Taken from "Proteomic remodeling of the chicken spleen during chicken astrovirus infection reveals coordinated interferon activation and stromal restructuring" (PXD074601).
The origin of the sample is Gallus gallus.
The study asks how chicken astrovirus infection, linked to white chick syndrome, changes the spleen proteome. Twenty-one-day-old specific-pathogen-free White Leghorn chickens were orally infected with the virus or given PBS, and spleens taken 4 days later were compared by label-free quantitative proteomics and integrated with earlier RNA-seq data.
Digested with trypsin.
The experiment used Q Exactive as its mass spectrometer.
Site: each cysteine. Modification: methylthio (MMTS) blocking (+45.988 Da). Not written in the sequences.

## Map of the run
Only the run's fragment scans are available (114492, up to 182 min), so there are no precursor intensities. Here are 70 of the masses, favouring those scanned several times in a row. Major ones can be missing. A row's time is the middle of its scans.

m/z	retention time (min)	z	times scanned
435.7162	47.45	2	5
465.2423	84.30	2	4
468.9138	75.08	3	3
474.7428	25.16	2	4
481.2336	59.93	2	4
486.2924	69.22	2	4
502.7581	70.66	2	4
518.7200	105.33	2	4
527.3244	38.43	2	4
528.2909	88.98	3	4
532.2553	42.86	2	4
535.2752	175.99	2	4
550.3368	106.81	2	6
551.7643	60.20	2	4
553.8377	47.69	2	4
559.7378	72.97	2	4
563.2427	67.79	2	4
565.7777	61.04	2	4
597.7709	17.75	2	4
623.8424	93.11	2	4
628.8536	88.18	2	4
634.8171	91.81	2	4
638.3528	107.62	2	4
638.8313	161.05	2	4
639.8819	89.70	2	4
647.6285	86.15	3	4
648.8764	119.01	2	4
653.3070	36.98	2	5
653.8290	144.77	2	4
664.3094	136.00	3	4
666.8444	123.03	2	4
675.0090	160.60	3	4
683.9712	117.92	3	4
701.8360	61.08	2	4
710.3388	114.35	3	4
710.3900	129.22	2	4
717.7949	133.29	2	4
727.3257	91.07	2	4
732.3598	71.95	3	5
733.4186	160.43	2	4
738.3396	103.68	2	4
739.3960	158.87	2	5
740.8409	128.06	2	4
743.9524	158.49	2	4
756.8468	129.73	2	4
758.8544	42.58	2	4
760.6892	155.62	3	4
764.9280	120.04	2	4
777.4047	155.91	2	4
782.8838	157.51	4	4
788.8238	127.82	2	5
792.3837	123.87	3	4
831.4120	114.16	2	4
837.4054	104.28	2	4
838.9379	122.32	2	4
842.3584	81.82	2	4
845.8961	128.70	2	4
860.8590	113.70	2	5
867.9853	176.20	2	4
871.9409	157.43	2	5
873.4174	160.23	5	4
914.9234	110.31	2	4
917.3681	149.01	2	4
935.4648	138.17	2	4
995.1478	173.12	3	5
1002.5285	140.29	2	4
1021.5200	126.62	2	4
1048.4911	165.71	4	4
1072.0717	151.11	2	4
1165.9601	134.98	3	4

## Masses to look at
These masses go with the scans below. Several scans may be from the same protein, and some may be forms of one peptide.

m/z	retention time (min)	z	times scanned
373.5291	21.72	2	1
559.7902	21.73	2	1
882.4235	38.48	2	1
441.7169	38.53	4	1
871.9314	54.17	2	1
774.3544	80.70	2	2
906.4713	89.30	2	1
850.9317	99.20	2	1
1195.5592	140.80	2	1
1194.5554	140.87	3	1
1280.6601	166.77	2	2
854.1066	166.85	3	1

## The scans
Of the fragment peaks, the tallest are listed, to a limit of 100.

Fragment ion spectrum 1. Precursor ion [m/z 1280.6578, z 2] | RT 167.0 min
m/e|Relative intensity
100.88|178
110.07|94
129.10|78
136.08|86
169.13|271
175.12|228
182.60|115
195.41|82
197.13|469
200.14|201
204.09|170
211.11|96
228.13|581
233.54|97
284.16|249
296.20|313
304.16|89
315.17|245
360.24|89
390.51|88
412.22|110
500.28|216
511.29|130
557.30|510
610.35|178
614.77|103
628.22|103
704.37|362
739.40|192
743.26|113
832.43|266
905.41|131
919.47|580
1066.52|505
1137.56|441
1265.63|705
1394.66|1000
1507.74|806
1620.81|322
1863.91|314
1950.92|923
Peptide candidates: {"NLSPVVSNELLEQAFSQFGPVER": 0.99}
Labelled peaks: 175.12 [y1], 304.16 [y2], 500.28 [y4], 557.30 [y5], 704.37 [y6], 832.43 [y7], 919.47 [y8], 1066.52 [y9], 1137.56 [y10], 1265.63 [y11], 1394.66 [y12], 1507.74 [y13], 1620.81 [y14], 1863.91 [y16], 1950.92 [y17], 228.13 [b2], 315.17 [b3], 412.22 [b4], 511.29 [b5], 610.35 [b6], 211.11 [b2-NH3], 200.14 [a2], 169.13 [internal-PV-CO], 197.13 [internal-PV], 284.16 [internal-SPV], 296.20 [internal-PVV]

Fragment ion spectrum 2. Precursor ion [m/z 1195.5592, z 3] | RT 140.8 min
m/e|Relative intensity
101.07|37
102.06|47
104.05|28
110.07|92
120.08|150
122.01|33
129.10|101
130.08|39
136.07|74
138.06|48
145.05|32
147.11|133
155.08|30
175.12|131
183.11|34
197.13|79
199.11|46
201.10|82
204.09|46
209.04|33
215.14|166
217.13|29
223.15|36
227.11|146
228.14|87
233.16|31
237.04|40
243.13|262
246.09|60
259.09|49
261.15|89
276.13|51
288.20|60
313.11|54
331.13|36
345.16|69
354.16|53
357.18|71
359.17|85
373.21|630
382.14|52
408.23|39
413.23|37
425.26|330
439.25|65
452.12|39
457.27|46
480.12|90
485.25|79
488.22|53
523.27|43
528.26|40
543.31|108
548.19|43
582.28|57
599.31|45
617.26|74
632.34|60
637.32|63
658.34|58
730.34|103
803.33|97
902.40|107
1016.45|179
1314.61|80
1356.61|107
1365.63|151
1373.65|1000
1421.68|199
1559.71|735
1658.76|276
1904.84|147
Peptide candidates: {"CSDGAFLLTTTPRPVVVEPMEQFDDEDGLPEK at M+3": 0.90}
Labelled peaks: 147.11 [y1], 373.21 [y3], 543.31 [y5], 658.34 [y6], 902.40 [y8], 1314.61 [y23 2+], 1421.68 [y25 2+], 237.04 [b2], 480.12 [b5], 129.10 [y1-H2O], 122.01 [a1], 209.04 [a2], 452.12 [a5], 276.13 [internal-GAF], 331.13 [internal-SDGA], 101.07 [imm(Q)], 102.06 [imm(E)], 104.05 [imm(M)], 120.08 [imm(F)]

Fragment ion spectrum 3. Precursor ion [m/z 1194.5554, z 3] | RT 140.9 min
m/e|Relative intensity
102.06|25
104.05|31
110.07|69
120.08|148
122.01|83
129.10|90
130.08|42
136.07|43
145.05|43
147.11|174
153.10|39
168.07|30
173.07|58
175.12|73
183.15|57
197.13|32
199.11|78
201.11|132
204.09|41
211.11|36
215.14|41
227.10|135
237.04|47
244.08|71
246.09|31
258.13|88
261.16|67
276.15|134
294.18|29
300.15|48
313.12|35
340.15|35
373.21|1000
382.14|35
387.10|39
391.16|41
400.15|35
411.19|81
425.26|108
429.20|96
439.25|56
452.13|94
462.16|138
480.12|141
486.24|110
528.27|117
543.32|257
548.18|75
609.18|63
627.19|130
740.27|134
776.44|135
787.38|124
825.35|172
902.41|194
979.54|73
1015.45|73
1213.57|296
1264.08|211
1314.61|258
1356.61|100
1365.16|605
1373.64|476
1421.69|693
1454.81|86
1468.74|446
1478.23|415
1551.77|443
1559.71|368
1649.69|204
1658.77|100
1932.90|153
Peptide candidates: {"CSDGAFLLTTTPRPVVVEPMEQFDDEDGLPEK": 0.90}
Labelled peaks: 147.11 [y1], 373.21 [y3], 543.32 [y5], 787.38 [y7], 902.41 [y8], 1649.69 [y14], 825.35 [y14 2+], 1213.57 [y21 2+], 1264.08 [y22 2+], 1314.61 [y23 2+], 1365.16 [y24 2+], 1421.69 [y25 2+], 1478.23 [y26 2+], 1551.77 [y27 2+], 237.04 [b2], 480.12 [b5], 627.19 [b6], 740.27 [b7], 129.10 [y1-H2O], 1356.61 [y24-NH3 2+], 609.18 [b6-H2O], 122.01 [a1], 452.13 [a5], 197.13 [internal-PV], 199.11 [internal-TP], 215.14 [internal-LT], 227.10 [internal-EP], 261.16 [internal-FL], 300.15 [internal-TTP], 391.16 [internal-QFD], 102.06 [imm(E)], 104.05 [imm(M)], 120.08 [imm(F)]

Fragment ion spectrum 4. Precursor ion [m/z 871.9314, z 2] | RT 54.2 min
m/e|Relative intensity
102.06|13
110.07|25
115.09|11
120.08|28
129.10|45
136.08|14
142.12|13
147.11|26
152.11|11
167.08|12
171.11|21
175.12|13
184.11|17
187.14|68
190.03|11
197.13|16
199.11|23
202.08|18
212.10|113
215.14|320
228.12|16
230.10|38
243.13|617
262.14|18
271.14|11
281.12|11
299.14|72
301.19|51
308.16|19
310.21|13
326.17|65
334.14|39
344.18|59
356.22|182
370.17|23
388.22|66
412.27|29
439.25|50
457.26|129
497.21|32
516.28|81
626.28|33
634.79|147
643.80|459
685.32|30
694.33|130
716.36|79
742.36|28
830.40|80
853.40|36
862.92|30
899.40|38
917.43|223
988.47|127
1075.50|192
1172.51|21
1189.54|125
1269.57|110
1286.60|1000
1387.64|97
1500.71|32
Peptide candidates: {"IELTPNSASNAEQSGPK": 0.99}
Labelled peaks: 147.11 [y1], 301.19 [y3], 388.22 [y4], 516.28 [y5], 716.36 [y7], 830.40 [y8], 917.43 [y9], 988.47 [y10], 1075.50 [y11], 1189.54 [y12], 1286.60 [y13], 643.80 [y13 2+], 1387.64 [y14], 694.33 [y14 2+], 243.13 [b2], 356.22 [b3], 457.26 [b4], 129.10 [y1-H2O], 1172.51 [y12-NH3], 1269.57 [y13-NH3], 634.79 [y13-H2O 2+], 685.32 [y14-H2O 2+], 742.36 [y15-NH3 2+], 439.25 [b4-H2O], 215.14 [a2], 862.92 [precursor-H2O 2+], 171.11 [internal-TP-CO], 184.11 [internal-PN-CO], 199.11 [internal-TP], 202.08 [internal-NS], 212.10 [internal-PN], 326.17 [internal-ELT-H2O], 344.18 [internal-ELT], 370.17 [internal-PNSA], 102.06 [imm(E)]

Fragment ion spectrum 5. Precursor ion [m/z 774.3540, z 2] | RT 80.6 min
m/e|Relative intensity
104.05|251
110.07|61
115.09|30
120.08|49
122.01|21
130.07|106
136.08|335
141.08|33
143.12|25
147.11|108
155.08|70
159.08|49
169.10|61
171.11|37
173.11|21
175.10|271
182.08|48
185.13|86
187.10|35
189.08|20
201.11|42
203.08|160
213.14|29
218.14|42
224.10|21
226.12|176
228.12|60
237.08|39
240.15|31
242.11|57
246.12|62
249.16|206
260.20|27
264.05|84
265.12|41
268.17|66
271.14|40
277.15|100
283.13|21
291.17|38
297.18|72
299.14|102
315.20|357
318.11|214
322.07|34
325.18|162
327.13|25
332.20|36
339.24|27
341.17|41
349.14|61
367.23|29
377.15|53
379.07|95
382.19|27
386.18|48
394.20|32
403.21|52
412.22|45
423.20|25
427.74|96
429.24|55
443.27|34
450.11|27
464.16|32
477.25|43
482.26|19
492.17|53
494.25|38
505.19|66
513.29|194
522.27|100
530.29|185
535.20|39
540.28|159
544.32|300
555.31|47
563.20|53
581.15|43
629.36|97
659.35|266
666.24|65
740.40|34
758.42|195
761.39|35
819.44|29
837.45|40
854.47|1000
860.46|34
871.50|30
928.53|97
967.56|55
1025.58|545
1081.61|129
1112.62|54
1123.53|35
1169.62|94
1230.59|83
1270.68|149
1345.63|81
Peptide candidates: {"MADCGGLPQVSQPAK": 0.99}
Labelled peaks: 147.11 [y1], 315.20 [y3], 443.27 [y4], 530.29 [y5], 629.36 [y6], 854.47 [y8], 427.74 [y8 2+], 967.56 [y9], 1081.61 [y11], 1230.59 [y12], 1345.63 [y13], 203.08 [b2], 318.11 [b3], 581.15 [b6], 740.40 [y7-NH3], 837.45 [y8-NH3], 268.17 [internal-GLP], 379.07 [internal-DCGG], 412.22 [internal-PQVS], 540.28 [internal-PQVSQ], 104.05 [imm(M)]

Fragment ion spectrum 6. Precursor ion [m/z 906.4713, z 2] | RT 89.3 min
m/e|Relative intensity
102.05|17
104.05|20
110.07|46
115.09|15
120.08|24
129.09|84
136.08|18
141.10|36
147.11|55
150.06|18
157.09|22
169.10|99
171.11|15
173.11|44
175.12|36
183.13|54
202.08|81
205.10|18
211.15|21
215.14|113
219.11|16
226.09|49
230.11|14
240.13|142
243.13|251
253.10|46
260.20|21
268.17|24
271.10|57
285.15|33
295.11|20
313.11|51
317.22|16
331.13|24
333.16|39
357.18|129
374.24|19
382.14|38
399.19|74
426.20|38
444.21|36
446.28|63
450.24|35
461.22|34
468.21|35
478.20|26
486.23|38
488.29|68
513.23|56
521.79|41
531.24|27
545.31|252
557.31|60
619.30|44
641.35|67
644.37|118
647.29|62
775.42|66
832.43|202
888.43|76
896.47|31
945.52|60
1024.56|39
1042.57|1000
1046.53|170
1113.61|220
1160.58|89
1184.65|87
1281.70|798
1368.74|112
Peptide candidates: {"IENSSPAAPLGMVGGGGGLK": 0.99}
Labelled peaks: 147.11 [y1], 260.20 [y2], 317.22 [y3], 374.24 [y4], 488.29 [y6], 545.31 [y7], 644.37 [y8], 775.42 [y9], 832.43 [y10], 945.52 [y11], 1042.57 [y12], 521.79 [y12 2+], 1113.61 [y13], 557.31 [y13 2+], 1184.65 [y14], 1281.70 [y15], 641.35 [y15 2+], 1368.74 [y16], 243.13 [b2], 357.18 [b3], 444.21 [b4], 531.24 [b5], 426.20 [b4-H2O], 513.23 [b5-H2O], 141.10 [internal-PA-CO], 169.10 [internal-PA], 171.11 [internal-LG], 202.08 [internal-NS], 211.15 [internal-PL], 268.17 [internal-PLG], 313.11 [internal-ENS-H2O], 331.13 [internal-ENS], 104.05 [imm(M)]

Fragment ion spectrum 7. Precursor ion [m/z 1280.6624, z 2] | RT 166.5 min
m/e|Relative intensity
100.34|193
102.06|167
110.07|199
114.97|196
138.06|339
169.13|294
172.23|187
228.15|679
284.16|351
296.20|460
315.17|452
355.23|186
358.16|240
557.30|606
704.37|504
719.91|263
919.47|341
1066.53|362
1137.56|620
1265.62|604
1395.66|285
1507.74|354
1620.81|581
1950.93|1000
The same precursor as scan 1. Recurring here: scan 1's y6, y8, y9, y10, y11, y13, y14 and y17.
Peptide candidates: {"NLSPVVSNELLEQAFSQFGPVER": 0.90}
Labelled peaks: 557.30 [y5], 704.37 [y6], 919.47 [y8], 1066.53 [y9], 1137.56 [y10], 1265.62 [y11], 1507.74 [y13], 1620.81 [y14], 1950.93 [y17], 315.17 [b3], 284.16 [internal-SPV], 296.20 [internal-PVV], 102.06 [imm(E)]

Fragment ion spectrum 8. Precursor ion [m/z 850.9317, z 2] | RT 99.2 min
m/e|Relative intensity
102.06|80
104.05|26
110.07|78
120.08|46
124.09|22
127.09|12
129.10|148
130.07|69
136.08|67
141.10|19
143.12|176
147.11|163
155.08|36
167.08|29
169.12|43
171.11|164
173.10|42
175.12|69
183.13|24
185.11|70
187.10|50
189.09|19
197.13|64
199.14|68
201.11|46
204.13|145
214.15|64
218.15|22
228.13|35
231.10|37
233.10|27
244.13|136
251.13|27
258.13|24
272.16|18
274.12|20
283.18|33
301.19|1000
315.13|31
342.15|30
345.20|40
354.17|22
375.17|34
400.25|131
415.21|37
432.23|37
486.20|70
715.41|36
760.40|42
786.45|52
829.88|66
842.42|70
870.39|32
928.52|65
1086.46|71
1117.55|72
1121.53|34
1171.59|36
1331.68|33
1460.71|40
Peptide candidates: {"GLETENEAAAMALVPGK": 0.99}
Labelled peaks: 147.11 [y1], 204.13 [y2], 301.19 [y3], 400.25 [y4], 715.41 [y7], 786.45 [y8], 928.52 [y10], 1171.59 [y12], 171.11 [b2], 187.10 [y2-NH3], 283.18 [y3-H2O], 143.12 [a2], 272.16 [a3], 842.42 [precursor-NH3 2+], 127.09 [internal-PG-CO], 155.08 [internal-PG], 197.13 [internal-VP], 231.10 [internal-ET], 274.12 [internal-AAM], 315.13 [internal-NEA], 102.06 [imm(E)], 104.05 [imm(M)]

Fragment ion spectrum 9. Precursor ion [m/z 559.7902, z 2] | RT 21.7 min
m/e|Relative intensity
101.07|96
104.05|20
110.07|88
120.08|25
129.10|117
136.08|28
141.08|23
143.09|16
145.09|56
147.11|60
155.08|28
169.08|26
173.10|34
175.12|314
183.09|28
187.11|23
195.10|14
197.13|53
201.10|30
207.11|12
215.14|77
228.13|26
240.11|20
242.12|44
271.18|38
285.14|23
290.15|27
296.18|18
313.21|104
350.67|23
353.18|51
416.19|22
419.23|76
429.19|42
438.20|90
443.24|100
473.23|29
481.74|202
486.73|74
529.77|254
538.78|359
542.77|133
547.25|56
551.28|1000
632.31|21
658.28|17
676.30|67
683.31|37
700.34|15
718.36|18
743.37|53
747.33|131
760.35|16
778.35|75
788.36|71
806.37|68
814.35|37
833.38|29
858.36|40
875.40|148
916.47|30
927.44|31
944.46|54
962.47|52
Peptide candidates: {"RREEEMLR": 0.90}
Labelled peaks: 175.12 [y1], 806.37 [y6], 962.47 [y7], 481.74 [y7 2+], 313.21 [b2], 700.34 [b5], 350.67 [b5 2+], 416.19 [b6 2+], 944.46 [b7], 788.36 [y6-H2O], 473.23 [y7-NH3 2+], 296.18 [b2-NH3], 683.31 [b5-NH3], 814.35 [b6-NH3], 927.44 [b7-NH3], 916.47 [a7], 551.28 [precursor-NH3 2+], 104.05 [imm(M)]

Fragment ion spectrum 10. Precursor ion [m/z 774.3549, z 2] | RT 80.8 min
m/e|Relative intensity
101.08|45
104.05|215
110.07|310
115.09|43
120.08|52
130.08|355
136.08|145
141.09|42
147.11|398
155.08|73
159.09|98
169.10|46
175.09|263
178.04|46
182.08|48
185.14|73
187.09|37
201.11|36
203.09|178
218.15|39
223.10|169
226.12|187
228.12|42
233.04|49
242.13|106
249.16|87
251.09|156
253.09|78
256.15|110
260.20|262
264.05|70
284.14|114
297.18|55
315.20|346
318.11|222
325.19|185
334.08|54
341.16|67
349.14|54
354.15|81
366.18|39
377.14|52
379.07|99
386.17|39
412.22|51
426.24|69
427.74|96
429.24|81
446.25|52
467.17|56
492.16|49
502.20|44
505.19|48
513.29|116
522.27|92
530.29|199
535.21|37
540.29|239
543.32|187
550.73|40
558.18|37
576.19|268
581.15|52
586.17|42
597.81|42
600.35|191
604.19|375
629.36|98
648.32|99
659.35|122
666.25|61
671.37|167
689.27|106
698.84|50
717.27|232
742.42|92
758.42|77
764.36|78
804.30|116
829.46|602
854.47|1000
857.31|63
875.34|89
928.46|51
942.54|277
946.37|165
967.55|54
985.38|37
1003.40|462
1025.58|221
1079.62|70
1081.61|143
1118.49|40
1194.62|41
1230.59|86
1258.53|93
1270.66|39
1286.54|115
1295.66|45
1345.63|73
The same precursor as scan 5 and at about the same time. The peaks in common include that scan's y5, y6, y8, y8 2+, y9, y11, y12 and y13.
Peptide candidates: {"MADCGGLPQVSQPAK": 0.99}
Labelled peaks: 147.11 [y1], 218.15 [y2], 315.20 [y3], 530.29 [y5], 629.36 [y6], 854.47 [y8], 427.74 [y8 2+], 967.55 [y9], 1081.61 [y11], 1230.59 [y12], 1345.63 [y13], 203.09 [b2], 318.11 [b3], 581.15 [b6], 426.24 [y4-NH3], 325.19 [internal-PQV], 379.07 [internal-DCGG], 412.22 [internal-PQVS], 104.05 [imm(M)]

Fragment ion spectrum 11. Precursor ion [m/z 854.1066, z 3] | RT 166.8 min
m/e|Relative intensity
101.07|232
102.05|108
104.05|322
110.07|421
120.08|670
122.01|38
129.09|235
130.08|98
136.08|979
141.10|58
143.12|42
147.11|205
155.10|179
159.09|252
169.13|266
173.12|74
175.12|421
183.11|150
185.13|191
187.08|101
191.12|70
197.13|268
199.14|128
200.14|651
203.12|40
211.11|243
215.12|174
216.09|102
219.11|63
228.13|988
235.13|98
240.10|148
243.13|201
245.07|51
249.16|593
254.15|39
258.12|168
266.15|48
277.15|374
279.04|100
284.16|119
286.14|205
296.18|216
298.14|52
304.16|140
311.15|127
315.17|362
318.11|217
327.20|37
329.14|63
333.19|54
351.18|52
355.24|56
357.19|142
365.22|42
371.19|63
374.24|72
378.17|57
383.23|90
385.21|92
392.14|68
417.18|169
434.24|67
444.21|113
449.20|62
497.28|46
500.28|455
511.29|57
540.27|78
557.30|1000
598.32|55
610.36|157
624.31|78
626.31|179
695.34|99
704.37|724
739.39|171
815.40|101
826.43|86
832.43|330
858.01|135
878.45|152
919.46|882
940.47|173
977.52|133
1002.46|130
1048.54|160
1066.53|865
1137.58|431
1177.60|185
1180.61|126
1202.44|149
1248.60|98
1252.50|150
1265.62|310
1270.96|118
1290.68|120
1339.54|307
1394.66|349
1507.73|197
The same neutral mass as scan 1, in a different charge state and at about the same time. The peaks in common include scan 1's y4, y5, y6, y7, y8, y9, y11 and y12.
Peptide candidates: {"NLSPVVSNELLEQAFSQFGPVER": 0.99}
Labelled peaks: 175.12 [y1], 304.16 [y2], 500.28 [y4], 557.30 [y5], 704.37 [y6], 832.43 [y7], 919.46 [y8], 1066.53 [y9], 1265.62 [y11], 1394.66 [y12], 228.13 [b2], 315.17 [b3], 511.29 [b5], 610.36 [b6], 940.47 [b9], 540.27 [y5-NH3], 815.40 [y7-NH3], 1248.60 [y11-NH3], 624.31 [y11-H2O 2+], 211.11 [b2-NH3], 298.14 [b3-NH3], 219.11 [internal-AF], 254.15 [internal-GPV], 266.15 [internal-SPV-H2O], 284.16 [internal-SPV], 329.14 [internal-EQA], 371.19 [internal-LEQ], 383.23 [internal-SPVV], 444.21 [internal-SNEL], 497.28 [internal-PVVSN], 626.31 [internal-PVVSNE], 101.07 [imm(Q)], 120.08 [imm(F)]
Probably mixed in: IYVDAVVNHMCGSMGGTGTHSTCGSYFNTGTR/4 at m/z 854.61, with 333.19 [y3], 434.24 [y4], 695.34 [y6], 1002.46 [y9], 1339.54 [y12]

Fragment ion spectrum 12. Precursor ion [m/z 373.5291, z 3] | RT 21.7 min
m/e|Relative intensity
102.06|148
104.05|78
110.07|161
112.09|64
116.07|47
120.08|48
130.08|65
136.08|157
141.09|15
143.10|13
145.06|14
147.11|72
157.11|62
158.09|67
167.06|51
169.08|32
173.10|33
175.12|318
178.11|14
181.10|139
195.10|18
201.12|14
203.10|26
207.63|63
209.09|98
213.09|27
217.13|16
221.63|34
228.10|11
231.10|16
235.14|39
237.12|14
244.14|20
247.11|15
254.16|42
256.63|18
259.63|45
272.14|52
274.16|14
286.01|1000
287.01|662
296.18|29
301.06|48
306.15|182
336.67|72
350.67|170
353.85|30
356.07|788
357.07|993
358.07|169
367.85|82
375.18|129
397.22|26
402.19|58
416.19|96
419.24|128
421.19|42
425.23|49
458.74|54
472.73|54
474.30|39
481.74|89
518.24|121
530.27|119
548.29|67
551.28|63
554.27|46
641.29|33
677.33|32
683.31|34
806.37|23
Same neutral mass as scan 9, at another charge and at about the same time. The peaks in common include scan 9's b5 2+, b6 2+, y1, y6 and y7 2+.
Peptide candidates: {"RREEEMLR": 0.99}
Labelled peaks: 175.12 [y1], 419.24 [y3], 548.29 [y4], 677.33 [y5], 806.37 [y6], 481.74 [y7 2+], 157.11 [b2 2+], 221.63 [b3 2+], 350.67 [b5 2+], 416.19 [b6 2+], 472.73 [b7 2+], 158.09 [y1-NH3], 296.18 [b2-NH3], 425.23 [b3-NH3], 554.27 [b4-NH3], 683.31 [b5-NH3], 367.85 [precursor-NH3 3+], 102.06 [imm(E)], 104.05 [imm(M)], 112.09 [imm(R-NH3)]

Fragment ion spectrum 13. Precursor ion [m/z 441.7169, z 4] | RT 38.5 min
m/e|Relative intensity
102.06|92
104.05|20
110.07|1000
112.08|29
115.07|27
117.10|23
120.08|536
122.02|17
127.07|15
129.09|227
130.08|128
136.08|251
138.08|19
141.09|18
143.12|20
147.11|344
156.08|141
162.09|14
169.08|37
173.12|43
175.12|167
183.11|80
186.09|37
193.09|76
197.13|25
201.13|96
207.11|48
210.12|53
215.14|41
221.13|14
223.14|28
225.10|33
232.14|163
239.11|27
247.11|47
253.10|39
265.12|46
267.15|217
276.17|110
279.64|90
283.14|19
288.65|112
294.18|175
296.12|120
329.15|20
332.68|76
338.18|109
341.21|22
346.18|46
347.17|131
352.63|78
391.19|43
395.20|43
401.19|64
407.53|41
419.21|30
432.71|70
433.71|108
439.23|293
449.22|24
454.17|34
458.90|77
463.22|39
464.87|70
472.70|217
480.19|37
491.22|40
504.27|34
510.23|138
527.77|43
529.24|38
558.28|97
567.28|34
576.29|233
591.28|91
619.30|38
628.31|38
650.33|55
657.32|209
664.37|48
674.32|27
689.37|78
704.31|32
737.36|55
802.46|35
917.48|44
Peptide candidates: {"EEIHSNHDLIHTYR": 0.99}
Labelled peaks: 175.12 [y1], 338.18 [y2], 439.23 [y3], 576.29 [y4], 288.65 [y4 2+], 689.37 [y5], 802.46 [y6], 917.48 [y7], 527.77 [y8 2+], 628.31 [y10 2+], 419.21 [y10 3+], 558.28 [y4-H2O], 279.64 [y4-H2O 2+], 491.22 [b4-H2O], 472.70 [b8-H2O 2+], 529.24 [b9-H2O 2+], 102.06 [a1], 454.17 [internal-SNHD], 110.07 [imm(H)], 136.08 [imm(Y)]

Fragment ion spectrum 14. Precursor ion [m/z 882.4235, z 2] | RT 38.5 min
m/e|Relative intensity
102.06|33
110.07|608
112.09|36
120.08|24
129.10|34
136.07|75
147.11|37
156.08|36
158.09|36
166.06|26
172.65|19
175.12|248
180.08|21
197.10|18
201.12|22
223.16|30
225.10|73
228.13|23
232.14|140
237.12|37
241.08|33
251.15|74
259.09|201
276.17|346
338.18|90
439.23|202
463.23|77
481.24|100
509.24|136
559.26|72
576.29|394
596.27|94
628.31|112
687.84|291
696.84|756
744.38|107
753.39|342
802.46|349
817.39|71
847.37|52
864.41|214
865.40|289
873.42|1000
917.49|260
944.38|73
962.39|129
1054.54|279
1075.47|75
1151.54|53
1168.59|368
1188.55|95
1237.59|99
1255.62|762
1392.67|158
The same neutral mass as scan 13, in a different charge state and at about the same time. The peaks in common include scan 13's y1, y2, y3, y4, y6, y7 and y10 2+.
Peptide candidates: {"EEIHSNHDLIHTYR": 0.99}
Labelled peaks: 175.12 [y1], 338.18 [y2], 439.23 [y3], 576.29 [y4], 802.46 [y6], 917.49 [y7], 1054.54 [y8], 1168.59 [y9], 1255.62 [y10], 628.31 [y10 2+], 1392.67 [y11], 696.84 [y11 2+], 753.39 [y12 2+], 259.09 [b2], 509.24 [b4], 596.27 [b5], 847.37 [b7], 962.39 [b8], 1075.47 [b9], 158.09 [y1-NH3], 559.26 [y4-NH3], 687.84 [y11-H2O 2+], 744.38 [y12-H2O 2+], 241.08 [b2-H2O], 944.38 [b8-H2O], 102.06 [a1], 481.24 [a4], 873.42 [precursor-H2O 2+], 197.10 [internal-HS-CO], 223.16 [internal-IH-CO], 225.10 [internal-HS], 251.15 [internal-IH], 110.07 [imm(H)], 112.09 [imm(R-NH3)], 136.07 [imm(Y)]

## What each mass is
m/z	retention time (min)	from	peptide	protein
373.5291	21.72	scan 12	RREEEMLR	PSPC1
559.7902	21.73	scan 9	RREEEMLR	PSPC1
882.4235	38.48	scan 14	EEIHSNHDLIHTYR	NDRG1
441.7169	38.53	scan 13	EEIHSNHDLIHTYR	NDRG1
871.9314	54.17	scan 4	IELTPNSASNAEQSGPK	NDRG1
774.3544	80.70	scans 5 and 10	MADCGGLPQVSQPAK	NDRG1
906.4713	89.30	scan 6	IENSSPAAPLGMVGGGGGLK	PSPC1
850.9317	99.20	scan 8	GLETENEAAAMALVPGK	PSPC1
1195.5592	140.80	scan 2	CSDGAFLLTTTPRPVVVEPMEQFDDEDGLPEK at M+3	PSPC1
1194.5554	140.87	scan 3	CSDGAFLLTTTPRPVVVEPMEQFDDEDGLPEK	PSPC1
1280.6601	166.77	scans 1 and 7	NLSPVVSNELLEQAFSQFGPVER	PSPC1
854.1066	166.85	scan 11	NLSPVVSNELLEQAFSQFGPVER	PSPC1

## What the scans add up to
- Scans 1, 2, 3, 6, 7, 8, 9, 11 and 12: 5 peptides of Paraspeckle component 1 (PSPC1, Q5ZK88). These scans cover residues 12-31, 35-51, 161-183, 215-246 and 357-364 of its 523 residues.
- Scans 4, 5, 10, 13 and 14: 3 peptides of N-myc downstream regulated 1 (NDRG1, A0A8V0YC02). These scans cover residues 222-235, 309-323 and 403-419 of its 425 residues.